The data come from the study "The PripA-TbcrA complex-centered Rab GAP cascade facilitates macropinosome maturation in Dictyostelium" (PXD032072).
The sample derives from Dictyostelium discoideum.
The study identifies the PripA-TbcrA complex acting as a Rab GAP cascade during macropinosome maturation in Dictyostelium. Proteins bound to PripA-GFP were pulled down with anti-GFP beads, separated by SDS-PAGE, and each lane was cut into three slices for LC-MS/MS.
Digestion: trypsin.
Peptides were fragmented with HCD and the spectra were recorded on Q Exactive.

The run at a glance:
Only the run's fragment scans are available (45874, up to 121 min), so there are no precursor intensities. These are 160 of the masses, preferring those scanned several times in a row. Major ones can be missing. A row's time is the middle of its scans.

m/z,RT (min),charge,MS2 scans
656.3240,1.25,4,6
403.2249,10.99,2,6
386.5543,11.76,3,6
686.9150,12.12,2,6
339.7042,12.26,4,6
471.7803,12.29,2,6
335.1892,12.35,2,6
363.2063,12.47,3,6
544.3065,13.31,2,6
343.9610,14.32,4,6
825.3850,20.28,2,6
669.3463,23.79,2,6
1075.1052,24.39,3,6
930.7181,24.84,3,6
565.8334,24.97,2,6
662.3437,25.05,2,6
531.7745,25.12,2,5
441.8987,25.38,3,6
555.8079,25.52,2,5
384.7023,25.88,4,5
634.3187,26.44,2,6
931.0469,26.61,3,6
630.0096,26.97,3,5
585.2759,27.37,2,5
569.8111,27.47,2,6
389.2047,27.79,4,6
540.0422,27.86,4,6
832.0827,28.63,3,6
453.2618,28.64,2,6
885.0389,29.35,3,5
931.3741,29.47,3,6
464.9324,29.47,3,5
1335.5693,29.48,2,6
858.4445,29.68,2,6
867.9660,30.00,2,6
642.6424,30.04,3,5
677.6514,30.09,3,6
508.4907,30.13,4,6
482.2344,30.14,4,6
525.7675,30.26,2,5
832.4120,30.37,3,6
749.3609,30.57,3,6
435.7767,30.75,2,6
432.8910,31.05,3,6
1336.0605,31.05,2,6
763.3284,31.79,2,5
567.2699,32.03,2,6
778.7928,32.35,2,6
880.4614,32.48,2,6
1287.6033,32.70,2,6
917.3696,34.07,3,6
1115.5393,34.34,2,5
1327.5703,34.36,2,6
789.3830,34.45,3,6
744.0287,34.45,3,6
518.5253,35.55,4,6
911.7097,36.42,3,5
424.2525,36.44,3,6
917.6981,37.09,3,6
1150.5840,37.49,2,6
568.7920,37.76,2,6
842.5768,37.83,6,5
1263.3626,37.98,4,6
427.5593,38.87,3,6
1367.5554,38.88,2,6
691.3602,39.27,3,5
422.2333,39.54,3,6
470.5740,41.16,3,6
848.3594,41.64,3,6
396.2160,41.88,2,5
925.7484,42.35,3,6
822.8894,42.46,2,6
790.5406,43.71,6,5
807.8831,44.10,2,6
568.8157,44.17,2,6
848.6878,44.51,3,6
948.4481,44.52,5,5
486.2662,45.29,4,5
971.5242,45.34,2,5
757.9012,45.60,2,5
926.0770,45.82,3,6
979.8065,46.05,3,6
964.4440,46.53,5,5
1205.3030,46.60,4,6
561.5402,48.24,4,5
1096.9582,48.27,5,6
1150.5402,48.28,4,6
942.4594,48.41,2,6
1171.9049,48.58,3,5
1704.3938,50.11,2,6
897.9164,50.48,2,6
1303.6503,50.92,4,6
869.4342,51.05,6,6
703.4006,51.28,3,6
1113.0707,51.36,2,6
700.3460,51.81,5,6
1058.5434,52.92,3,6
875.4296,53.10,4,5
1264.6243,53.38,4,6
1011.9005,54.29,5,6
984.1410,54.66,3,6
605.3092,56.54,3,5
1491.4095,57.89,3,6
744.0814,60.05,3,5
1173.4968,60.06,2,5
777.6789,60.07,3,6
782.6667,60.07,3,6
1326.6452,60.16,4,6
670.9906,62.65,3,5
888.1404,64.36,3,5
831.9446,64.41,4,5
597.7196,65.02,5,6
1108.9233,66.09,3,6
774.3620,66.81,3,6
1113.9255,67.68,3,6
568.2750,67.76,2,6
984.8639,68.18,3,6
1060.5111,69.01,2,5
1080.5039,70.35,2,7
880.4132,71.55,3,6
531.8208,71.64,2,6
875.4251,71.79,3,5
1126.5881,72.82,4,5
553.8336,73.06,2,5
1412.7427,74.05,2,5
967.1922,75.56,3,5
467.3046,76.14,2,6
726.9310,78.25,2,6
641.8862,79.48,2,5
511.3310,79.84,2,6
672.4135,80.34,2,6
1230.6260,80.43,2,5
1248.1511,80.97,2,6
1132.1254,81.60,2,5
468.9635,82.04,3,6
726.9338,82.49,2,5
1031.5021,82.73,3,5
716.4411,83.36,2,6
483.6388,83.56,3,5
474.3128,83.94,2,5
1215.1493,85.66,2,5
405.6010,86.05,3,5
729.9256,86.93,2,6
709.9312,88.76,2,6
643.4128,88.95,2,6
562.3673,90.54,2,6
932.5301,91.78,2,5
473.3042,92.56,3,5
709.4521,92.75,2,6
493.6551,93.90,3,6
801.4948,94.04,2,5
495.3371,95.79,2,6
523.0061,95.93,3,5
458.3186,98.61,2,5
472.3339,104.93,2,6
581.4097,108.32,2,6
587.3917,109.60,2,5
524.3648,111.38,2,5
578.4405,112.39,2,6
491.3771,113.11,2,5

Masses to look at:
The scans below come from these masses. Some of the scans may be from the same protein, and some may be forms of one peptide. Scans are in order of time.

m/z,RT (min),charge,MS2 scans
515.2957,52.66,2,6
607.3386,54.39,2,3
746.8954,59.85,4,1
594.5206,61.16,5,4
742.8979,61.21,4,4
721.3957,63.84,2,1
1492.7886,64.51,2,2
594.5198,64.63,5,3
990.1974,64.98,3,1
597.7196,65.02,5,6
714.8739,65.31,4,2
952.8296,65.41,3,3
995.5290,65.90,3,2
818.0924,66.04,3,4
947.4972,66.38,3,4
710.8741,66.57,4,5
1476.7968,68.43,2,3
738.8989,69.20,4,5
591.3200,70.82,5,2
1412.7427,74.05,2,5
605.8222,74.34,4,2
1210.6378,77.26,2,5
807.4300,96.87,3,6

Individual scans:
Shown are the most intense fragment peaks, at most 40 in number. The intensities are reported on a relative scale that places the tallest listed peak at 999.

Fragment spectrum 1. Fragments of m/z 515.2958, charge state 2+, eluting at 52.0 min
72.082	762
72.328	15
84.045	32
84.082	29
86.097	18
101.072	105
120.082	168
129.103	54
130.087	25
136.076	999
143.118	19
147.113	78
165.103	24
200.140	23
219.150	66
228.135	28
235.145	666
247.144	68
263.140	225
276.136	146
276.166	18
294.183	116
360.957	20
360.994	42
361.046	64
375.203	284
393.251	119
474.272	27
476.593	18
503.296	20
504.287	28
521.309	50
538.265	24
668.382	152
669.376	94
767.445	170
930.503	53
Leading candidate: VYVFQVFK [high, 99%]
Protein: PH domain-containing protein DDB_G0275795 (DDB_G0275795, Q1ZXL0)
Annotated peaks: 72.082 [immonium V] | 84.045 [immonium Q-NH3] | 84.082 [immonium K-NH3] | 101.072 [immonium Q] | 120.082 [immonium F] | 129.103 [y1-H2O] | 130.087 [y1-NH3] | 136.076 [immonium Y] | 147.113 [y1] | 200.140 [int QV-CO] | 219.150 [int VF-CO] | 228.135 [int QV] | 235.145 [a2] | 247.144 [int VF] | 263.140 [b2] | 276.136 [int FQ] | 294.183 [y2] | 375.203 [int VFQ] | 393.251 [y3] | 474.272 [int VFQV] | 503.296 [y4-H2O] | 504.287 [y4-NH3] | 521.309 [y4] | 538.265 [int YVFQ] | 668.382 [y5] | 767.445 [y6] | 930.503 [y7]

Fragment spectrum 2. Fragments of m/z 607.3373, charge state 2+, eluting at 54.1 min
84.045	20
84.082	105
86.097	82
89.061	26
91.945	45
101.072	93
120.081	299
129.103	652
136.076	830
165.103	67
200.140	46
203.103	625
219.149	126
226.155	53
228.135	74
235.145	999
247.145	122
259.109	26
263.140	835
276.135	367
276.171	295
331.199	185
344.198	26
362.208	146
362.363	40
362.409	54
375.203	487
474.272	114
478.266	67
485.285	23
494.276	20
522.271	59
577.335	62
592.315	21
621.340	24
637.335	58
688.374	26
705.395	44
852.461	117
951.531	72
Compared with scan 1, the neutral mass is about 184.08 Da heavier. The peaks in common include scan 1's b2. Moved by the same mass: scan 1's y1 to 331.199 (y3 here), y2 to 478.266 (y4 here), y3 to 577.335 (y5 here), y4 to 705.395 (y6 here), y5 to 852.461 (y7 here).
Leading candidate: VYVFQVFKPS [high, 99%]
Protein: PH domain-containing protein DDB_G0275795 (DDB_G0275795, Q1ZXL0)
Annotated peaks: 84.045 [immonium Q-NH3] | 84.082 [immonium K-NH3] | 101.072 [immonium Q] | 120.081 [immonium F] | 136.076 [immonium Y] | 200.140 [int QV-CO] | 203.103 [y2] | 219.149 [int VF-CO] | 226.155 [int KP] | 228.135 [int QV] | 235.145 [a2] | 247.145 [int VF] | 263.140 [b2] | 276.135 [int FQ] | 276.171 [int FK] | 331.199 [y3] | 344.198 [b3-H2O] | 362.208 [b3] | 375.203 [int VFQ] | 474.272 [int VFQV] | 478.266 [y4] | 522.271 [int FQVF] | 577.335 [y5] | 637.335 [b5] | 688.374 [y6-NH3] | 705.395 [y6] | 852.461 [y7] | 951.531 [y8]

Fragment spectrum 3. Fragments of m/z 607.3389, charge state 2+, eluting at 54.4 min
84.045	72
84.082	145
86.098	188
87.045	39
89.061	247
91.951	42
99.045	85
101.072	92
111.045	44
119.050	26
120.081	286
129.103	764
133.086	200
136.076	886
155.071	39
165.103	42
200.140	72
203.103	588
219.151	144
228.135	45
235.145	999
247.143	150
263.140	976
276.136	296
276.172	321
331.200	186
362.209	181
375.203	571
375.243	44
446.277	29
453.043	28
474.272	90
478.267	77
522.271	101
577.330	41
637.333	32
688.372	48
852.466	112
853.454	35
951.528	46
The same precursor as scan 2 and at about the same time. The peaks in common include that scan's b3, b5, y2, y3, y4, y5, y7 and y8.
Leading candidate: VYVFQVFKPS [high, 99%]
Protein: PH domain-containing protein DDB_G0275795 (DDB_G0275795, Q1ZXL0)
Annotated peaks: 84.045 [immonium Q-NH3] | 84.082 [immonium K-NH3] | 101.072 [immonium Q] | 120.081 [immonium F] | 136.076 [immonium Y] | 200.140 [int QV-CO] | 203.103 [y2] | 219.151 [int VF-CO] | 228.135 [int QV] | 235.145 [a2] | 247.143 [int VF] | 263.140 [b2] | 276.136 [int FQ] | 276.172 [int FK] | 331.200 [y3] | 362.209 [b3] | 375.203 [int VFQ] | 375.243 [int VFK] | 474.272 [int VFQV] | 478.267 [y4] | 522.271 [int FQVF] | 577.330 [y5] | 637.333 [b5] | 688.372 [y6-NH3] | 852.466 [y7] | 951.528 [y8]

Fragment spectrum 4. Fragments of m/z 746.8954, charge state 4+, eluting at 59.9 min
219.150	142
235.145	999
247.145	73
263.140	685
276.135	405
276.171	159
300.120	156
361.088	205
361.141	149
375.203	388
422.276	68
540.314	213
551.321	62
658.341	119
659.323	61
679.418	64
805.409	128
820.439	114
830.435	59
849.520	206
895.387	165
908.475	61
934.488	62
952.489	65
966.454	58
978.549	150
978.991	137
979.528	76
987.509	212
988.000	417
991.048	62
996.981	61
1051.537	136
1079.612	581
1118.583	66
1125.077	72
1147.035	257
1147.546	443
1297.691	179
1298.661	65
Leading candidate: VYVFQVFKPSDLTYW(diox)TEGLKEFKK [low, 40%]
Protein: PH domain-containing protein DDB_G0275795 (DDB_G0275795, Q1ZXL0), if the peptide is right
Annotated peaks: 219.150 [int VF-CO] | 235.145 [a2] | 247.145 [int VF] | 263.140 [b2] | 276.135 [int FQ] | 276.171 [int FK] | 300.120 [int PSD] | 375.203 [int VFQ] | 422.276 [y3] | 540.314 [y9++] | 551.321 [y4] | 679.418 [y5] | 849.520 [y7] | 978.549 [y8] | 978.991 [y16-NH3++] | 987.509 [y16++] | 1051.537 [y17++] | 1079.612 [y9] | 1125.077 [y18++] | 1297.691 [y10]

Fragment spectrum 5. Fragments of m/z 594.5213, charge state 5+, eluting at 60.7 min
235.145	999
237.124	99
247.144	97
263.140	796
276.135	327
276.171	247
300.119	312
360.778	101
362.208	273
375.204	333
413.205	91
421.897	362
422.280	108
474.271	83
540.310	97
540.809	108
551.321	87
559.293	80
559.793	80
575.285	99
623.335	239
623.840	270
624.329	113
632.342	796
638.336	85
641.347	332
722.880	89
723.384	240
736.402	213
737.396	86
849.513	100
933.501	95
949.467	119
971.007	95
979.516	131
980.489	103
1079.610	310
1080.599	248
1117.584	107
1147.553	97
Leading candidate: VYVFQVFKPSDLTYW(ox)TEGLKEFKK [low, 40%]
Protein: PH domain-containing protein DDB_G0275795 (DDB_G0275795, Q1ZXL0), if the peptide is right
Annotated peaks: 235.145 [a2] | 247.144 [int VF] | 263.140 [b2] | 276.135 [int FQ] | 276.171 [int FK] | 300.119 [int PSD] | 362.208 [b3] | 375.204 [int VFQ] | 413.205 [int PSDL] | 422.280 [y3] | 474.271 [int VFQV] | 540.310 [y9++] | 540.809 [y9++ M+1] | 551.321 [y4] | 632.342 [y10-H2O++] | 641.347 [y10++] | 722.880 [y11++] | 736.402 [b6] | 849.513 [y7] | 1079.610 [y9]

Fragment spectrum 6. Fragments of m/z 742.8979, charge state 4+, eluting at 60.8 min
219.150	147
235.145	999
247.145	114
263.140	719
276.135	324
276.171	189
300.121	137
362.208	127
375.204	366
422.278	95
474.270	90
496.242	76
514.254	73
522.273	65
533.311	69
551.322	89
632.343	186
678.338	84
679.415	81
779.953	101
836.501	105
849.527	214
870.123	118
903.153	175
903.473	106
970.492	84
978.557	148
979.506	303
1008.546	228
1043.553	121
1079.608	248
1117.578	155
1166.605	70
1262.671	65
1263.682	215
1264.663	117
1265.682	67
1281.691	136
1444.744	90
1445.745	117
Leading candidate: VYVFQVFKPSDLTYW(ox)TEGLKEFKK [medium, 75%]
Protein: PH domain-containing protein DDB_G0275795 (DDB_G0275795, Q1ZXL0), if the peptide is right
Annotated peaks: 219.150 [int VF-CO] | 235.145 [a2] | 247.145 [int VF] | 263.140 [b2] | 276.135 [int FQ] | 276.171 [int FK] | 300.121 [int PSD] | 362.208 [b3] | 375.204 [int VFQ] | 422.278 [y3] | 474.270 [int VFQV] | 514.254 [int PSDLT] | 522.273 [int FQVF] | 533.311 [y4-H2O] | 551.322 [y4] | 632.343 [y10-H2O++] | 679.415 [y5] | 849.527 [y7] | 970.492 [y16-H2O++] | 978.557 [y8] | 979.506 [y16++] | 1043.553 [y17++] | 1079.608 [y9] | 1166.605 [y19++] | 1263.682 [y10-H2O] | 1264.663 [y10-NH3] | 1281.691 [y10] | 1444.744 [y11] | 1445.745 [y11 M+1]

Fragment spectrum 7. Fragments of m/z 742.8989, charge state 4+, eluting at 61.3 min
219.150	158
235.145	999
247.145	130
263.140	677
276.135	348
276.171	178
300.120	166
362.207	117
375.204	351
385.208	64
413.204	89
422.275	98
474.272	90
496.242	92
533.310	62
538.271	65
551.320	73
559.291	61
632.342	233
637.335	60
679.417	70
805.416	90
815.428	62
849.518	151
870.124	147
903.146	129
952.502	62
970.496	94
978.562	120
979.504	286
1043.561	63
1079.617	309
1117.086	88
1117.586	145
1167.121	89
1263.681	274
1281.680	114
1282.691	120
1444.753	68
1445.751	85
Relative to scan 3, the neutral mass is about 1754.90 Da heavier. The peaks in common include scan 3's b2, b3 and b5.
Leading candidate: VYVFQVFKPSDLTYW(ox)TEGLKEFKK [fairly high, 90%]
Protein: PH domain-containing protein DDB_G0275795 (DDB_G0275795, Q1ZXL0)
Annotated peaks: 219.150 [int VF-CO] | 235.145 [a2] | 247.145 [int VF] | 263.140 [b2] | 276.135 [int FQ] | 276.171 [int FK] | 300.120 [int PSD] | 362.207 [b3] | 375.204 [int VFQ] | 413.204 [int PSDL] | 422.275 [y3] | 474.272 [int VFQV] | 533.310 [y4-H2O] | 538.271 [int YVFQ] | 551.320 [y4] | 632.342 [y10-H2O++] | 637.335 [b5] | 679.417 [y5] | 849.518 [y7] | 970.496 [y16-H2O++] | 978.562 [y8] | 979.504 [y16++] | 1043.561 [y17++] | 1079.617 [y9] | 1117.086 [y18++] | 1117.586 [y18++ M+1] | 1263.681 [y10-H2O] | 1281.680 [y10] | 1282.691 [y10 M+1] | 1444.753 [y11] | 1445.751 [y11 M+1]

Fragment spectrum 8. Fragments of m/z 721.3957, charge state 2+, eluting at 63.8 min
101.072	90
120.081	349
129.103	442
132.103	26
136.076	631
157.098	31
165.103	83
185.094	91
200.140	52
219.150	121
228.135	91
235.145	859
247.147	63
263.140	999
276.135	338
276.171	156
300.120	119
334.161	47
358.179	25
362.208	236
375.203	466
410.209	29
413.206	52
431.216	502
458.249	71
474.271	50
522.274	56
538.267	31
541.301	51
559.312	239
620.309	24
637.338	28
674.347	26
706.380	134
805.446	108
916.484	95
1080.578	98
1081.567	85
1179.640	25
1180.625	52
Against scan 3, this peptide measures about 228.11 Da heavier. Recurring here: scan 3's b2, b3 and b5. Shifted by that mass: scan 3's y2 to 431.216 (y4 here), y3 to 559.312 (y5 here), y4 to 706.380 (y6 here), y5 to 805.446 (y7 here), y7 to 1080.578 (y9 here).
Leading candidate: VYVFQVFKPSDL [high, 99%]
Protein: PH domain-containing protein DDB_G0275795 (DDB_G0275795, Q1ZXL0)
Annotated peaks: 101.072 [immonium Q] | 120.081 [immonium F] | 132.103 [y1] | 136.076 [immonium Y] | 157.098 [int PS-CO] | 185.094 [int PS] | 200.140 [int QV-CO] | 219.150 [int VF-CO] | 228.135 [int QV] | 235.145 [a2] | 247.147 [int VF] | 263.140 [b2] | 276.135 [int FQ] | 276.171 [int FK] | 300.120 [int PSD] | 334.161 [y3] | 362.208 [b3] | 375.203 [int VFQ] | 410.209 [int YVF] | 413.206 [y4-H2O] | 431.216 [y4] | 458.249 [y8-H2O++] | 474.271 [int VFQV] | 522.274 [int FQVF] | 538.267 [int YVFQ] | 541.301 [y5-H2O] | 559.312 [y5] | 620.309 [b5-NH3] | 637.338 [b5] | 706.380 [y6] | 805.446 [y7] | 916.484 [y8-NH3] | 1080.578 [y9] | 1179.640 [y10]

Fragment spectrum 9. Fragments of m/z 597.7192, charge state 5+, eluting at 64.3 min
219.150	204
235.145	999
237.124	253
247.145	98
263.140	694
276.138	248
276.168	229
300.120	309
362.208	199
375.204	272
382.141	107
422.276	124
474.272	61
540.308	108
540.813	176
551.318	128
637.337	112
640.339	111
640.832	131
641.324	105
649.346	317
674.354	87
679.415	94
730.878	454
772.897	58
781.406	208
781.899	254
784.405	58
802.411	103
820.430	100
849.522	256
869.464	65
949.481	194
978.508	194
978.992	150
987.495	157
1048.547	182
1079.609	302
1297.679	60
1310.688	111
Against scan 7, the neutral mass is about 15.99 Da heavier. Shared peaks include that scan's b2, b3, b5, y3, y4, y5, y7 and y9. Shifted by that mass, divided by the ion's charge: that scan's y10 to 1297.679, y16++ to 987.495.
Leading candidate: VYVFQVFKPSDLTYW(diox)TEGLKEFKK [fairly high, 90%]
Protein: PH domain-containing protein DDB_G0275795 (DDB_G0275795, Q1ZXL0)
Annotated peaks: 219.150 [int VF-CO] | 235.145 [a2] | 247.145 [int VF] | 263.140 [b2] | 276.168 [y4++] | 300.120 [int PSD] | 362.208 [b3] | 375.204 [int VFQ] | 382.141 [int YW(diox)] | 422.276 [y3] | 474.272 [int VFQV] | 540.308 [y9++] | 551.318 [y4] | 637.337 [b5] | 640.339 [y10-H2O++] | 640.832 [y10-NH3++] | 649.346 [y10++] | 679.415 [y5] | 730.878 [y11++] | 772.897 [y12-NH3++] | 781.406 [y12++] | 849.522 [y7] | 978.508 [y16-H2O++] | 978.992 [y16-NH3++] | 987.495 [y16++] | 1079.609 [y9] | 1297.679 [y10] | 1310.688 [b11]

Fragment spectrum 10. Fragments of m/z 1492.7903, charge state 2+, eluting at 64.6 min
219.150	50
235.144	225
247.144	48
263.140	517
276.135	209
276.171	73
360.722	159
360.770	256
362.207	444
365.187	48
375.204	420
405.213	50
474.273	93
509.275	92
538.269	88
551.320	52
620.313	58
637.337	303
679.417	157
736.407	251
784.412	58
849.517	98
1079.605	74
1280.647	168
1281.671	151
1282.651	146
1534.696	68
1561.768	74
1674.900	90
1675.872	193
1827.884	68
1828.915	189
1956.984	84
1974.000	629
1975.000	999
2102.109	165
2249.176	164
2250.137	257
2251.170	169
Same neutral mass as scan 9, at another charge and at about the same time. The peaks in common include scan 9's b2, b3, b5, y4, y5, y7 and y9.
Leading candidate: VYVFQVFKPSDLTYW(diox)TEGLKEFKK [fairly high, 85%]
Protein: PH domain-containing protein DDB_G0275795 (DDB_G0275795, Q1ZXL0)
Annotated peaks: 219.150 [int VF-CO] | 235.144 [a2] | 247.144 [int VF] | 263.140 [b2] | 276.135 [int FQ] | 276.171 [int FK] | 362.207 [b3] | 375.204 [int VFQ] | 405.213 [int KEF] | 474.273 [int VFQV] | 509.275 [b4] | 538.269 [int YVFQ] | 551.320 [y4] | 620.313 [b5-NH3] | 637.337 [b5] | 679.417 [y5] | 736.407 [b6] | 849.517 [y7] | 1079.605 [y9] | 1280.647 [y10-NH3] | 1561.768 [y12] | 1674.900 [y13] | 1956.984 [y16-NH3] | 1974.000 [y16] | 1975.000 [y16 M+1] | 2102.109 [y17] | 2249.176 [y18]

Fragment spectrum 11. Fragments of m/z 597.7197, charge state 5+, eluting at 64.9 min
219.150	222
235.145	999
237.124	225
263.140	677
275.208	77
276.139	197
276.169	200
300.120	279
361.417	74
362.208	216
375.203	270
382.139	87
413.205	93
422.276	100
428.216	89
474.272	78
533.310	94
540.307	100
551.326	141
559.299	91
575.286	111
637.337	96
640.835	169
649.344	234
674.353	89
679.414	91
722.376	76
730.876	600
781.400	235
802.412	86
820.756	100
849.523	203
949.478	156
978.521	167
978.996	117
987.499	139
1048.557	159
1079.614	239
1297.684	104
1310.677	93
Same precursor as scan 9. The peaks in common include scan 9's y7, y9, y9++, y10, y10++, y11++, y12++ and y16++.
Leading candidate: VYVFQVFKPSDLTYW(diox)TEGLKEFKK [fairly high, 90%]
Protein: PH domain-containing protein DDB_G0275795 (DDB_G0275795, Q1ZXL0)
Annotated peaks: 235.145 [a2] | 263.140 [b2] | 275.208 [y2] | 276.169 [int FK] | 300.120 [int PSD] | 362.208 [b3] | 375.203 [int VFQ] | 382.139 [int YW(diox)] | 413.205 [int PSDL] | 422.276 [y3] | 428.216 [int KPSD] | 474.272 [int VFQV] | 533.310 [y4-H2O] | 540.307 [y9++] | 551.326 [y4] | 637.337 [b5] | 640.835 [y10-NH3++] | 649.344 [y10++] | 679.414 [y5] | 730.876 [y11++] | 781.400 [y12++] | 849.523 [y7] | 978.996 [y16-NH3++] | 987.499 [y16++] | 1079.614 [y9] | 1297.684 [y10] | 1310.677 [b11]

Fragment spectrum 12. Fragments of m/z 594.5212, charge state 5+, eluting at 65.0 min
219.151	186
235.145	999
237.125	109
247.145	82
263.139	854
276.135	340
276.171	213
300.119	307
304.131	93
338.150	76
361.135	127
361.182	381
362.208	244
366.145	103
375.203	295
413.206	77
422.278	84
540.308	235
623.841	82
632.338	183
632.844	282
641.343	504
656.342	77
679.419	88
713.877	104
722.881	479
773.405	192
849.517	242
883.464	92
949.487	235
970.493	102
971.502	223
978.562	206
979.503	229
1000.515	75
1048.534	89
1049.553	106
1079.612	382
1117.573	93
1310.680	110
The same neutral mass as scan 7, at another charge, but 4 min later. Shared peaks include that scan's b2, b3, y3, y5, y7, y8, y9 and y16++.
Leading candidate: VYVFQVFKPSDLTYW(ox)TEGLKEFKK [fairly high, 90%]
Protein: PH domain-containing protein DDB_G0275795 (DDB_G0275795, Q1ZXL0)
Annotated peaks: 219.151 [int VF-CO] | 235.145 [a2] | 247.145 [int VF] | 263.139 [b2] | 276.135 [int FQ] | 276.171 [int FK] | 300.119 [int PSD] | 304.131 [int W(ox)T] | 338.150 [int YW(ox)-CO] | 362.208 [b3] | 366.145 [int YW(ox)] | 375.203 [int VFQ] | 413.206 [int PSDL] | 422.278 [y3] | 540.308 [y9++] | 632.338 [y10-H2O++] | 632.844 [y10-H2O++ M+1] | 641.343 [y10++] | 679.419 [y5] | 713.877 [y11-H2O++] | 722.881 [y11++] | 773.405 [y12++] | 849.517 [y7] | 883.464 [b7] | 970.493 [y16-H2O++] | 978.562 [y8] | 979.503 [y16++] | 1079.612 [y9] | 1310.680 [b11]

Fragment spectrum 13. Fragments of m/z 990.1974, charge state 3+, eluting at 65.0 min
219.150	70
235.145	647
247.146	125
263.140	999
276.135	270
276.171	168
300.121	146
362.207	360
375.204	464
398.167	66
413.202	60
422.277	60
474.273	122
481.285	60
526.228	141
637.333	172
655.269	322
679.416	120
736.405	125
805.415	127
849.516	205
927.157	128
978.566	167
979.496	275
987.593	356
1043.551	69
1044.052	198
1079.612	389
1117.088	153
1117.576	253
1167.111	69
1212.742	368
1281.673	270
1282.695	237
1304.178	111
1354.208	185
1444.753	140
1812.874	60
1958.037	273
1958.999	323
The same neutral mass as scan 12, at another charge and at about the same time. Recurring here: scan 12's b2, b3, y3, y5, y7, y8, y9 and y16++.
Leading candidate: VYVFQVFKPSDLTYW(ox)TEGLKEFKK [fairly high, 90%]
Protein: PH domain-containing protein DDB_G0275795 (DDB_G0275795, Q1ZXL0)
Annotated peaks: 219.150 [int VF-CO] | 235.145 [a2] | 247.146 [int VF] | 263.140 [b2] | 276.135 [int FQ] | 276.171 [int FK] | 300.121 [int PSD] | 362.207 [b3] | 375.204 [int VFQ] | 413.202 [int PSDL] | 422.277 [y3] | 474.273 [int VFQV] | 637.333 [b5] | 679.416 [y5] | 736.405 [b6] | 849.516 [y7] | 978.566 [y8] | 979.496 [y16++] | 1043.551 [y17++] | 1079.612 [y9] | 1117.088 [y18++] | 1281.673 [y10] | 1304.178 [y21++] | 1444.753 [y11]

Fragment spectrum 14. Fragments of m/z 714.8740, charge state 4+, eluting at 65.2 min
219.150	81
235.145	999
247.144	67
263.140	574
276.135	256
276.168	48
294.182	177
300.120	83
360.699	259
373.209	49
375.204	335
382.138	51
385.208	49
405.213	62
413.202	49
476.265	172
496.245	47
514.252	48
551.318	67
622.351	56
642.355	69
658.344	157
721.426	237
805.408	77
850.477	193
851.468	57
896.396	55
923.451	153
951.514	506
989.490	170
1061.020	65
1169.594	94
Leading candidate: VYVFQVFKPSDLTYW(diox)TEGLKEFK [low, 40%]
Protein: PH domain-containing protein DDB_G0275795 (DDB_G0275795, Q1ZXL0), if the peptide is right
Annotated peaks: 219.150 [int VF-CO] | 235.145 [a2] | 247.144 [int VF] | 263.140 [b2] | 276.135 [int FQ] | 276.168 [y4++] | 294.182 [y2] | 300.120 [int PSD] | 375.204 [int VFQ] | 382.138 [int YW(diox)] | 405.213 [y3-H2O] | 413.202 [int PSDL] | 476.265 [y8++] | 514.252 [int PSDLT] | 551.318 [y4] | 721.426 [y6] | 850.477 [y7] | 923.451 [y15++] | 951.514 [y8] | 1061.020 [y17++] | 1169.594 [y9]

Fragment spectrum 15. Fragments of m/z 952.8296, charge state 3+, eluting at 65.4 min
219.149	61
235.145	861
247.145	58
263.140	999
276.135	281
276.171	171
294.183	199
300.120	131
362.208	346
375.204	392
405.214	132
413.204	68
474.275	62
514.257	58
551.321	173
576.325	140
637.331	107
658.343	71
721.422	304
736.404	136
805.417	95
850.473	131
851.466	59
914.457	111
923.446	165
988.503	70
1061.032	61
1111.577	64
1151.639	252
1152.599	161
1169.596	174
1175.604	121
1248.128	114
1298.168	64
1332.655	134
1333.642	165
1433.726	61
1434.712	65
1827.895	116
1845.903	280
Compared with scan 9, the neutral mass is about 128.09 Da lighter. Recurring here: that scan's b2, b3 and b5. Shifted by that mass, divided by the ion's charge: scan 9's y3 to 294.183 (y2 here), y5 to 551.321 (y4 here), y7 to 721.422 (y6 here), y10 to 1169.596 (y9 here), y16++ to 923.446 (y15++ here).
Leading candidate: VYVFQVFKPSDLTYW(diox)TEGLKEFK [fairly high, 85%]
Protein: PH domain-containing protein DDB_G0275795 (DDB_G0275795, Q1ZXL0)
Annotated peaks: 219.149 [int VF-CO] | 235.145 [a2] | 247.145 [int VF] | 263.140 [b2] | 276.135 [int FQ] | 276.171 [y2-H2O] | 294.183 [y2] | 300.120 [int PSD] | 362.208 [b3] | 375.204 [int VFQ] | 405.214 [y3-H2O] | 413.204 [int PSDL] | 474.275 [int VFQV] | 551.321 [y4] | 637.331 [b5] | 721.422 [y6] | 736.404 [b6] | 850.473 [y7] | 914.457 [y15-H2O++] | 923.446 [y15++] | 1061.032 [y17++] | 1169.596 [y9] | 1248.128 [y20++] | 1332.655 [y10] | 1827.895 [y15-H2O] | 1845.903 [y15]

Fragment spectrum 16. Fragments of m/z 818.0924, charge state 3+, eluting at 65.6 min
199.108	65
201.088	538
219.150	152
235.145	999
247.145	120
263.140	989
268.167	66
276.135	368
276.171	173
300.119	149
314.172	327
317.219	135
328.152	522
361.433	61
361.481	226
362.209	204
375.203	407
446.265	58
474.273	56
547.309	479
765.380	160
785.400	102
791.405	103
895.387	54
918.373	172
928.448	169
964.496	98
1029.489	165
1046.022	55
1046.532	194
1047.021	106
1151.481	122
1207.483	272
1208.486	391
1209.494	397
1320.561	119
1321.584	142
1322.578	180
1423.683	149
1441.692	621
Compared with scan 15, the neutral mass is about 404.21 Da lighter. Recurring here: that scan's b2 and b3. Shifted by that mass: scan 15's y6 to 317.219 (y3 here), y7 to 446.265 (y4 here), y9 to 765.380 (y6 here), y10 to 928.448 (y7 here), y15 to 1441.692 (y12 here).
Leading candidate: VYVFQVFKPSDLTYW(diox)TEGLK [fairly high, 90%]
Protein: PH domain-containing protein DDB_G0275795 (DDB_G0275795, Q1ZXL0)
Annotated peaks: 219.150 [int VF-CO] | 235.145 [a2] | 247.145 [int VF] | 263.140 [b2] | 276.135 [int FQ] | 276.171 [int FK] | 300.119 [int PSD] | 317.219 [y3] | 362.209 [b3] | 375.203 [int VFQ] | 446.265 [y4] | 474.273 [int VFQV] | 547.309 [y5] | 765.380 [y6] | 785.400 [y13++] | 928.448 [y7] | 1029.489 [y8] | 1046.022 [y17++] | 1423.683 [y12-H2O] | 1441.692 [y12]

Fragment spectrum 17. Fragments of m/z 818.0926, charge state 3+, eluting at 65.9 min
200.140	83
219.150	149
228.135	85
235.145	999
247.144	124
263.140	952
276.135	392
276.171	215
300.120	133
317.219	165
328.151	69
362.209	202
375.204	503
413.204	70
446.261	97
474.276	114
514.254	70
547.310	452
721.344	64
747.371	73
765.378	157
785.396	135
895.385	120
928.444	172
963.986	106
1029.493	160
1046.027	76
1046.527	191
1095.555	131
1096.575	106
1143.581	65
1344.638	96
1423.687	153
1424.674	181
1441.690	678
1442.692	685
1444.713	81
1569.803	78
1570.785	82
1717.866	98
The same precursor as scan 16 and at about the same time. Recurring here: that scan's y4, y5, y6, y7, y8, y12, y13++ and y17++.
Leading candidate: VYVFQVFKPSDLTYW(diox)TEGLK [fairly high, 90%]
Protein: PH domain-containing protein DDB_G0275795 (DDB_G0275795, Q1ZXL0)
Annotated peaks: 200.140 [int QV-CO] | 219.150 [int VF-CO] | 228.135 [int QV] | 235.145 [a2] | 247.144 [int VF] | 263.140 [b2] | 276.135 [int FQ] | 276.171 [int FK] | 300.120 [int PSD] | 317.219 [y3] | 362.209 [b3] | 375.204 [int VFQ] | 413.204 [int PSDL] | 446.261 [y4] | 474.276 [int VFQV] | 514.254 [int PSDLT] | 547.310 [y5] | 721.344 [y12++] | 747.371 [y6-H2O] | 765.378 [y6] | 785.396 [y13++] | 928.444 [y7] | 963.986 [y16-NH3++] | 1029.493 [y8] | 1046.027 [y17++] | 1095.555 [y18++] | 1344.638 [y11] | 1423.687 [y12-H2O] | 1424.674 [y12-NH3] | 1441.690 [y12] | 1442.692 [y12 M+1]

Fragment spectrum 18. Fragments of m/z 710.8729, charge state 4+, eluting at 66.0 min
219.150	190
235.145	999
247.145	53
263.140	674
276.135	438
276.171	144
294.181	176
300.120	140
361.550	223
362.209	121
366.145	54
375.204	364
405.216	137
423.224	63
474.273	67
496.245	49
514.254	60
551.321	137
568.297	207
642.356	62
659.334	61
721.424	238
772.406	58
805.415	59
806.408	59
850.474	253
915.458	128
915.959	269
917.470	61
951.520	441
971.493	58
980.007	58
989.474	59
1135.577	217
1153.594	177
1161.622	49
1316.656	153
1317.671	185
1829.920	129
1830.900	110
Compared with scan 7, the neutral mass is about 128.10 Da lighter. Recurring here: that scan's b2 and b3. Moved by the same mass: scan 7's y4 to 423.224 (y3 here), y5 to 551.321 (y4 here), y7 to 721.424 (y6 here), y8 to 850.474 (y7 here), y9 to 951.520 (y8 here).
Leading candidate: VYVFQVFKPSDLTYW(ox)TEGLKEFK [fairly high, 90%]
Protein: PH domain-containing protein DDB_G0275795 (DDB_G0275795, Q1ZXL0)
Annotated peaks: 219.150 [int VF-CO] | 235.145 [a2] | 247.145 [int VF] | 263.140 [b2] | 276.135 [int FQ] | 276.171 [y2-H2O] | 294.181 [y2] | 300.120 [int PSD] | 362.209 [b3] | 366.145 [int YW(ox)] | 375.204 [int VFQ] | 405.216 [y3-H2O] | 423.224 [y3] | 474.273 [int VFQV] | 514.254 [int PSDLT] | 551.321 [y4] | 568.297 [y9-H2O++] | 721.424 [y6] | 850.474 [y7] | 915.458 [y15++] | 915.959 [y15++ M+1] | 951.520 [y8] | 1135.577 [y9-H2O] | 1153.594 [y9] | 1316.656 [y10] | 1829.920 [y15]

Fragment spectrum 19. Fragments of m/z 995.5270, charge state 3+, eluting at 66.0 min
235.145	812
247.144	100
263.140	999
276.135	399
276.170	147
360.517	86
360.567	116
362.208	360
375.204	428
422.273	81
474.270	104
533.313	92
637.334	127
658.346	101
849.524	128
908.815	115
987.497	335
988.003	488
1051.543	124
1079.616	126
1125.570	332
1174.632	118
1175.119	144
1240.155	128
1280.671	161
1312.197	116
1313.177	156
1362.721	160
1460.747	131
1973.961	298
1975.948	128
Leading candidate: VYVFQVFKPSDLTYW(diox)TEGLKEFKK [low, 40%]
Protein: PH domain-containing protein DDB_G0275795 (DDB_G0275795, Q1ZXL0), if the peptide is right
Annotated peaks: 235.145 [a2] | 247.144 [int VF] | 263.140 [b2] | 276.135 [int FQ] | 276.170 [int FK] | 362.208 [b3] | 375.204 [int VFQ] | 422.273 [y3] | 474.270 [int VFQV] | 533.313 [y4-H2O] | 637.334 [b5] | 849.524 [y7] | 987.497 [y16++] | 988.003 [y16++ M+1] | 1051.543 [y17++] | 1079.616 [y9] | 1174.632 [y19++] | 1280.671 [y10-NH3] | 1312.197 [y21++] | 1460.747 [y11] | 1973.961 [y16]

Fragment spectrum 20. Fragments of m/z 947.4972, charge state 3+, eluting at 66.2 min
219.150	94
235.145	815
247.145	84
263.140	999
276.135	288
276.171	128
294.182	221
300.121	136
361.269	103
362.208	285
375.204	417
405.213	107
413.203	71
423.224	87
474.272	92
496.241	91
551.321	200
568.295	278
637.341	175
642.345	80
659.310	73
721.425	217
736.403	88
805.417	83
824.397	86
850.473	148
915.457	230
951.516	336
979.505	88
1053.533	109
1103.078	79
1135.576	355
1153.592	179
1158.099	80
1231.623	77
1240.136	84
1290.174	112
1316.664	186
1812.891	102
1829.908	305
Same neutral mass as scan 18, in a different charge state and at about the same time. Shared peaks include scan 18's y4, y6, y7, y8, y9, y10, y15 and y15++.
Leading candidate: VYVFQVFKPSDLTYW(ox)TEGLKEFK [fairly high, 90%]
Protein: PH domain-containing protein DDB_G0275795 (DDB_G0275795, Q1ZXL0)
Annotated peaks: 219.150 [int VF-CO] | 235.145 [a2] | 247.145 [int VF] | 263.140 [b2] | 276.135 [int FQ] | 276.171 [y2-H2O] | 294.182 [y2] | 300.121 [int PSD] | 362.208 [b3] | 375.204 [int VFQ] | 405.213 [y3-H2O] | 413.203 [int PSDL] | 423.224 [y3] | 474.272 [int VFQV] | 551.321 [y4] | 568.295 [y9-H2O++] | 637.341 [b5] | 721.425 [y6] | 736.403 [b6] | 850.473 [y7] | 915.457 [y15++] | 951.516 [y8] | 979.505 [y16++] | 1135.576 [y9-H2O] | 1153.592 [y9] | 1158.099 [y19-NH3++] | 1231.623 [y20-NH3++] | 1240.136 [y20++] | 1316.664 [y10] | 1812.891 [y15-NH3] | 1829.908 [y15]

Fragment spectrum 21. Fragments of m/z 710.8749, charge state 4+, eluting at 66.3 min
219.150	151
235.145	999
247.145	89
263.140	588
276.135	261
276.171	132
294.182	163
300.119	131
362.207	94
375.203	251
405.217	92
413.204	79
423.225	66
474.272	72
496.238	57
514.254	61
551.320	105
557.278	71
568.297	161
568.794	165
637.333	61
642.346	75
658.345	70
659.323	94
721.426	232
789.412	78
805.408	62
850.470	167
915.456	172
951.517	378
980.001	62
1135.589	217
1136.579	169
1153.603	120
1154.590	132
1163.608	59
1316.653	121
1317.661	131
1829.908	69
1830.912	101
The same neutral mass as scan 20, in a different charge state and at about the same time. Shared peaks include that scan's y3, y4, y6, y7, y8, y10, y15 and y15++.
Leading candidate: VYVFQVFKPSDLTYW(ox)TEGLKEFK [medium, 75%]
Protein: PH domain-containing protein DDB_G0275795 (DDB_G0275795, Q1ZXL0), if the peptide is right
Annotated peaks: 219.150 [int VF-CO] | 235.145 [a2] | 247.145 [int VF] | 263.140 [b2] | 276.135 [int FQ] | 276.171 [y2-H2O] | 294.182 [y2] | 300.119 [int PSD] | 362.207 [b3] | 375.203 [int VFQ] | 405.217 [y3-H2O] | 413.204 [int PSDL] | 423.225 [y3] | 474.272 [int VFQV] | 514.254 [int PSDLT] | 551.320 [y4] | 568.297 [y9-H2O++] | 568.794 [y9-H2O++ M+1] | 637.333 [b5] | 721.426 [y6] | 850.470 [y7] | 915.456 [y15++] | 951.517 [y8] | 1135.589 [y9-H2O] | 1316.653 [y10] | 1317.661 [y10 M+1] | 1829.908 [y15] | 1830.912 [y15 M+1]

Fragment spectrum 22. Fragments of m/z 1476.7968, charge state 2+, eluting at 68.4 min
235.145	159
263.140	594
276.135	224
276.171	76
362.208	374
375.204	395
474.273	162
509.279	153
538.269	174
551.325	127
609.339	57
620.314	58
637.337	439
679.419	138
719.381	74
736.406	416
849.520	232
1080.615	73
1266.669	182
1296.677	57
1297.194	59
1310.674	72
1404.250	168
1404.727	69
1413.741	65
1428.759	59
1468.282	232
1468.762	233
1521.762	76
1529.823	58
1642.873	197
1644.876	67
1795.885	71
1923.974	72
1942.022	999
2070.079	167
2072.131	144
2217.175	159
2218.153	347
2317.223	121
Relative to scan 7, the neutral mass is about 15.99 Da lighter. Shared peaks include scan 7's b2, b3, b5, y4, y5 and y7. Shifted by that mass: scan 7's y11 to 1428.759.
Leading candidate: VYVFQVFKPSDLTYWTEGLKEFKK [high, 99%]
Protein: PH domain-containing protein DDB_G0275795 (DDB_G0275795, Q1ZXL0)
Annotated peaks: 235.145 [a2] | 263.140 [b2] | 276.135 [int FQ] | 276.171 [int FK] | 362.208 [b3] | 375.204 [int VFQ] | 474.273 [int VFQV] | 509.279 [b4] | 538.269 [int YVFQ] | 551.325 [y4] | 609.339 [a5] | 620.314 [b5-NH3] | 637.337 [b5] | 679.419 [y5] | 719.381 [b6-NH3] | 736.406 [b6] | 849.520 [y7] | 1310.674 [b11] | 1428.759 [y11] | 1468.282 [p-NH3++] | 1529.823 [y12] | 1642.873 [y13] | 1923.974 [y16-H2O] | 1942.022 [y16] | 2070.079 [y17] | 2217.175 [y18]

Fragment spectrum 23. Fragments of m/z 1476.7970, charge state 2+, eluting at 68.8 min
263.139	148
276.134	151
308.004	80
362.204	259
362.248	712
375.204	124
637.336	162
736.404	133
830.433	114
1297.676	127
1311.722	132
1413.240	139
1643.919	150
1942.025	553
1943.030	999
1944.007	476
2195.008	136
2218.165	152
The same precursor as scan 22 and at about the same time. Recurring here: that scan's b2, b3, b5 and b6.
Leading candidate: VYVFQVFKPSDLTYWTEGLKEFKK [low, 60%]
Protein: PH domain-containing protein DDB_G0275795 (DDB_G0275795, Q1ZXL0), if the peptide is right
Annotated peaks: 263.139 [b2] | 362.204 [b3] | 375.204 [int VFQ] | 637.336 [b5] | 736.404 [b6]

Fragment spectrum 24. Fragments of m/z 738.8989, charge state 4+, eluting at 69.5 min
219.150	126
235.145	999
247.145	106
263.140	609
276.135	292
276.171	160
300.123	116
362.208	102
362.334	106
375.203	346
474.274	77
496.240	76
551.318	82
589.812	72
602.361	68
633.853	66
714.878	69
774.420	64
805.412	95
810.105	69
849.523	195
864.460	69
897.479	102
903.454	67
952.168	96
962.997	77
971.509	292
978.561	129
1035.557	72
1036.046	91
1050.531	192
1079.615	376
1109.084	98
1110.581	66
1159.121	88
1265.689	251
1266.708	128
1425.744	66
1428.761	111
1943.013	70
The same neutral mass as scan 22, in a different charge state. Recurring here: that scan's b2, b3, y4, y7 and y11.
Leading candidate: VYVFQVFKPSDLTYWTEGLKEFKK [fairly high, 90%]
Protein: PH domain-containing protein DDB_G0275795 (DDB_G0275795, Q1ZXL0)
Annotated peaks: 219.150 [int VF-CO] | 235.145 [a2] | 247.145 [int VF] | 263.140 [b2] | 276.135 [int FQ] | 276.171 [int FK] | 362.208 [b3] | 375.203 [int VFQ] | 474.274 [int VFQV] | 551.318 [y4] | 589.812 [b10-NH3++] | 714.878 [y11++] | 849.523 [y7] | 864.460 [y21+++] | 897.479 [y22+++] | 962.997 [y16-NH3++] | 971.509 [y16++] | 978.561 [y8] | 1035.557 [y17++] | 1079.615 [y9] | 1109.084 [y18++] | 1265.689 [y10] | 1428.761 [y11]

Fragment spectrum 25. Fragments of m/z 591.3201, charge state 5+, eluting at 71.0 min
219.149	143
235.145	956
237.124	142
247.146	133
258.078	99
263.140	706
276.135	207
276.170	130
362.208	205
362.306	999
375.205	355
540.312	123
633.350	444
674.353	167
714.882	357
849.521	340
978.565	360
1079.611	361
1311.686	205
The same neutral mass as scan 24, in a different charge state, but 2 min later. The peaks in common include that scan's b2, b3, y7, y8, y9 and y11++.
Leading candidate: VYVFQVFKPSDLTYWTEGLKEFKK [fairly high, 90%]
Protein: PH domain-containing protein DDB_G0275795 (DDB_G0275795, Q1ZXL0)
Annotated peaks: 219.149 [int VF-CO] | 235.145 [a2] | 247.146 [int VF] | 263.140 [b2] | 276.135 [int FQ] | 276.170 [int FK] | 362.208 [b3] | 375.205 [int VFQ] | 540.312 [y9++] | 633.350 [y10++] | 714.882 [y11++] | 849.521 [y7] | 978.565 [y8] | 1079.611 [y9]

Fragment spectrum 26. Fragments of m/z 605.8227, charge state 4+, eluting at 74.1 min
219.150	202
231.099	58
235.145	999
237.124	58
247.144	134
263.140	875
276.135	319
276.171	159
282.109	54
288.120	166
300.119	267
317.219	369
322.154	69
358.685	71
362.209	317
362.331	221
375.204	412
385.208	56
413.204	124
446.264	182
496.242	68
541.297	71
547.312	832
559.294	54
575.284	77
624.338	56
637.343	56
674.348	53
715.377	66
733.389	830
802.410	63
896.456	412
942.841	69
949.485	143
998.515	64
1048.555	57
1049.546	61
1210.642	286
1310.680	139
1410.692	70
Compared with scan 16, the neutral mass is about 31.99 Da lighter. The peaks in common include that scan's b2, b3, y3, y4 and y5. Shifted by that mass: that scan's y6 to 733.389, y7 to 896.456.
Leading candidate: VYVFQVFKPSDLTYWTEGLK [fairly high, 90%]
Protein: PH domain-containing protein DDB_G0275795 (DDB_G0275795, Q1ZXL0)
Annotated peaks: 219.150 [int VF-CO] | 231.099 [int TE] | 235.145 [a2] | 247.144 [int VF] | 263.140 [b2] | 276.135 [int FQ] | 276.171 [int FK] | 282.109 [int PSD-H2O] | 288.120 [int TEG] | 300.119 [int PSD] | 317.219 [y3] | 358.685 [y6-NH3++] | 362.209 [b3] | 375.204 [int VFQ] | 413.204 [int PSDL] | 446.264 [y4] | 547.312 [y5] | 637.343 [b5] | 715.377 [y6-H2O] | 733.389 [y6] | 896.456 [y7] | 1210.642 [p++] | 1310.680 [b11]

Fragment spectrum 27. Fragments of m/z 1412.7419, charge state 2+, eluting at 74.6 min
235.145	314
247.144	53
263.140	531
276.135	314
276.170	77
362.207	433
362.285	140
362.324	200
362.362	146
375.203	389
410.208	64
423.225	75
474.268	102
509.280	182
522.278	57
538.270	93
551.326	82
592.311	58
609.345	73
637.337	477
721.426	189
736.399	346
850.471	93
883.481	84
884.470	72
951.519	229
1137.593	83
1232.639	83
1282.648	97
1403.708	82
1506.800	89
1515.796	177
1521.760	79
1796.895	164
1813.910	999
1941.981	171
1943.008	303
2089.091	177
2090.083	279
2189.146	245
Against scan 18, this peptide measures about 15.99 Da lighter. The peaks in common include scan 18's b2, b3, y3, y4, y6, y7 and y8. Moved by the same mass: that scan's y9 to 1137.593, y15 to 1813.910.
Leading candidate: VYVFQVFKPSDLTYWTEGLKEFK [high, 99%]
Protein: PH domain-containing protein DDB_G0275795 (DDB_G0275795, Q1ZXL0)
Annotated peaks: 235.145 [a2] | 247.144 [int VF] | 263.140 [b2] | 276.135 [int FQ] | 276.170 [y2-H2O] | 362.207 [b3] | 375.203 [int VFQ] | 410.208 [int YVF] | 423.225 [y3] | 509.280 [b4] | 538.270 [int YVFQ] | 551.326 [y4] | 609.345 [a5] | 637.337 [b5] | 721.426 [y6] | 736.399 [b6] | 850.471 [y7] | 883.481 [b7] | 951.519 [y8] | 1137.593 [y9] | 1282.648 [y10-H2O] | 1403.708 [p-H2O++] | 1506.800 [b13-H2O] | 1796.895 [y15-NH3] | 1813.910 [y15] | 1941.981 [y16] | 2089.091 [y17] | 2090.083 [y17 M+1]

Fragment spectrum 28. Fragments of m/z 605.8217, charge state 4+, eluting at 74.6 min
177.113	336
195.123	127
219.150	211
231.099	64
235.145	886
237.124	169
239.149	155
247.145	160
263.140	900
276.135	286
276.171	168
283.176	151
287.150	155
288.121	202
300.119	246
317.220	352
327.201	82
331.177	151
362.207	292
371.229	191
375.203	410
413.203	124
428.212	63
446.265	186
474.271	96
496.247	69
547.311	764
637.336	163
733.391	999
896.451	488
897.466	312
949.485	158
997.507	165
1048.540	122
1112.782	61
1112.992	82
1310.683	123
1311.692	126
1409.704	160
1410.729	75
The same precursor as scan 26. The peaks in common include scan 26's b3, b5, b11, y3, y4, y5, y6 and y7.
Leading candidate: VYVFQVFKPSDLTYWTEGLK [high, 99%]
Protein: PH domain-containing protein DDB_G0275795 (DDB_G0275795, Q1ZXL0)
Annotated peaks: 219.150 [int VF-CO] | 231.099 [int TE] | 235.145 [a2] | 247.145 [int VF] | 263.140 [b2] | 276.135 [int FQ] | 276.171 [int FK] | 288.121 [int TEG] | 300.119 [int PSD] | 317.220 [y3] | 362.207 [b3] | 375.203 [int VFQ] | 413.203 [int PSDL] | 446.265 [y4] | 474.271 [int VFQV] | 547.311 [y5] | 637.336 [b5] | 733.391 [y6] | 896.451 [y7] | 997.507 [y8] | 1310.683 [b11] | 1311.692 [b11 M+1] | 1409.704 [y12]

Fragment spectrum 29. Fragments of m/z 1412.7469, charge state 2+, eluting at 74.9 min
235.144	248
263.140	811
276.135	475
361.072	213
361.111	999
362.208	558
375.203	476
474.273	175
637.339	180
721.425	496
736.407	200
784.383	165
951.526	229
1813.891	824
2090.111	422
The same precursor as scan 27 and at about the same time. Recurring here: that scan's b2, b3, b5, b6, y6, y8 and y15.
Leading candidate: VYVFQVFKPSDLTYWTEGLKEFK [fairly high, 90%]
Protein: PH domain-containing protein DDB_G0275795 (DDB_G0275795, Q1ZXL0)
Annotated peaks: 235.144 [a2] | 263.140 [b2] | 276.135 [int FQ] | 362.208 [b3] | 375.203 [int VFQ] | 474.273 [int VFQV] | 637.339 [b5] | 721.425 [y6] | 736.407 [b6] | 951.526 [y8] | 1813.891 [y15]

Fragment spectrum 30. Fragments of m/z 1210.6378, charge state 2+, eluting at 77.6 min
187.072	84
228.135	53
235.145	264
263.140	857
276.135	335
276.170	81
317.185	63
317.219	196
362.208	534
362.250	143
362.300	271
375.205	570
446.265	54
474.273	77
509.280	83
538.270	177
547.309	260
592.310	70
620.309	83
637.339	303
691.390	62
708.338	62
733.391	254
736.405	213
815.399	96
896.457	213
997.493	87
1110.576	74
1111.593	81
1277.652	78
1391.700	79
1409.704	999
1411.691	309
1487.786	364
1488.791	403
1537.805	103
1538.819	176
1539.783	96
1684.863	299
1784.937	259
Same neutral mass as scan 26, at another charge, but 3 min later. Recurring here: that scan's b2, b3, b5, y3, y4, y5, y6 and y7.
Leading candidate: VYVFQVFKPSDLTYWTEGLK [high, 99%]
Protein: PH domain-containing protein DDB_G0275795 (DDB_G0275795, Q1ZXL0)
Annotated peaks: 187.072 [int EG] | 228.135 [int QV] | 235.145 [a2] | 263.140 [b2] | 276.135 [int FQ] | 276.170 [int FK] | 317.219 [y3] | 362.208 [b3] | 375.205 [int VFQ] | 446.265 [y4] | 474.273 [int VFQV] | 509.280 [b4] | 538.270 [int YVFQ] | 547.309 [y5] | 620.309 [b5-NH3] | 637.339 [b5] | 733.391 [y6] | 736.405 [b6] | 896.457 [y7] | 997.493 [y8] | 1110.576 [y9] | 1391.700 [y12-H2O] | 1409.704 [y12] | 1537.805 [y13] | 1538.819 [y13 M+1] | 1684.863 [y14]

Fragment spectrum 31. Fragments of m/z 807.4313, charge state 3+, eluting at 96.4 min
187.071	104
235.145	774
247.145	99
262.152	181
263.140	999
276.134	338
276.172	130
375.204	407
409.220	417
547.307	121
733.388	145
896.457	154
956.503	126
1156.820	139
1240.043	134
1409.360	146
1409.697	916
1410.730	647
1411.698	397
Same neutral mass as scan 26, at another charge, but 22 min later. The peaks in common include that scan's b2, y5, y6 and y7.
Leading candidate: VYVFQVFKPSDLTYWTEGLK [fairly high, 90%]
Protein: PH domain-containing protein DDB_G0275795 (DDB_G0275795, Q1ZXL0)
Annotated peaks: 187.071 [int EG] | 235.145 [a2] | 247.145 [int VF] | 263.140 [b2] | 276.134 [int FQ] | 276.172 [int FK] | 375.204 [int VFQ] | 547.307 [y5] | 733.388 [y6] | 896.457 [y7] | 956.503 [y16++] | 1409.697 [y12]

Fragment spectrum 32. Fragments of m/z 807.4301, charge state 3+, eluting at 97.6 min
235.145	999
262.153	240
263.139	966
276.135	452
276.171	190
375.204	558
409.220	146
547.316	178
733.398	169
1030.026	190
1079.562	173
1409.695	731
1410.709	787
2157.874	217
The same precursor as scan 31. The peaks in common include scan 31's b2, y5, y6 and y12.
Leading candidate: VYVFQVFKPSDLTYWTEGLK [fairly high, 90%]
Protein: PH domain-containing protein DDB_G0275795 (DDB_G0275795, Q1ZXL0)
Annotated peaks: 235.145 [a2] | 263.139 [b2] | 276.135 [int FQ] | 276.171 [int FK] | 375.204 [int VFQ] | 547.316 [y5] | 733.398 [y6] | 1030.026 [y17++] | 1079.562 [y18++] | 1409.695 [y12] | 1410.709 [y12 M+1]

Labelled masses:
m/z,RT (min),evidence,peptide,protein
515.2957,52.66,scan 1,VYVFQVFK,DDB_G0275795
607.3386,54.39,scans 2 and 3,VYVFQVFKPS,DDB_G0275795
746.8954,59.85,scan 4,VYVFQVFKPSDLTYW(diox)TEGLKEFKK (only a guess),"DDB_G0275795, if the peptide is right"
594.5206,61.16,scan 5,VYVFQVFKPSDLTYW(ox)TEGLKEFKK (only a guess),"DDB_G0275795, if the peptide is right"
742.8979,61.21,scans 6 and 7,VYVFQVFKPSDLTYW(ox)TEGLKEFKK,DDB_G0275795
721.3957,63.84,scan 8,VYVFQVFKPSDL,DDB_G0275795
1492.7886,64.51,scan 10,VYVFQVFKPSDLTYW(diox)TEGLKEFKK,DDB_G0275795
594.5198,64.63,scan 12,VYVFQVFKPSDLTYW(ox)TEGLKEFKK,DDB_G0275795
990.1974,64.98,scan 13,VYVFQVFKPSDLTYW(ox)TEGLKEFKK,DDB_G0275795
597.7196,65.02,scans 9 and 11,VYVFQVFKPSDLTYW(diox)TEGLKEFKK,DDB_G0275795
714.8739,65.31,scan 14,VYVFQVFKPSDLTYW(diox)TEGLKEFK (only a guess),"DDB_G0275795, if the peptide is right"
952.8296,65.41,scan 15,VYVFQVFKPSDLTYW(diox)TEGLKEFK,DDB_G0275795
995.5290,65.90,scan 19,VYVFQVFKPSDLTYW(diox)TEGLKEFKK (only a guess),"DDB_G0275795, if the peptide is right"
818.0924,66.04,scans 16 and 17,VYVFQVFKPSDLTYW(diox)TEGLK,DDB_G0275795
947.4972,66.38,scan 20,VYVFQVFKPSDLTYW(ox)TEGLKEFK,DDB_G0275795
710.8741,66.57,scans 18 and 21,VYVFQVFKPSDLTYW(ox)TEGLKEFK,DDB_G0275795
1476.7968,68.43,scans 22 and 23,VYVFQVFKPSDLTYWTEGLKEFKK,DDB_G0275795
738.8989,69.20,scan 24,VYVFQVFKPSDLTYWTEGLKEFKK,DDB_G0275795
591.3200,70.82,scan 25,VYVFQVFKPSDLTYWTEGLKEFKK,DDB_G0275795
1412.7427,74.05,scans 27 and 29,VYVFQVFKPSDLTYWTEGLKEFK,DDB_G0275795
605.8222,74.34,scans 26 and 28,VYVFQVFKPSDLTYWTEGLK,DDB_G0275795
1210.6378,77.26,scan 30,VYVFQVFKPSDLTYWTEGLK,DDB_G0275795
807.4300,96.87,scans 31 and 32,VYVFQVFKPSDLTYWTEGLK,DDB_G0275795

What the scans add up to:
- Scans 1, 2, 3, 7, 8, 9, 10, 11, 12, 13, 15, 16, 17, 18, 20, 22, 24, 25, 26, 27, 28, 29, 30, 31 and 32: 6 peptides of PH domain-containing protein DDB_G0275795 (DDB_G0275795, Q1ZXL0). These scans cover residues 193-216 of its 808 residues. Scans 4, 5, 6, 14, 19, 21 and 23 may belong here too.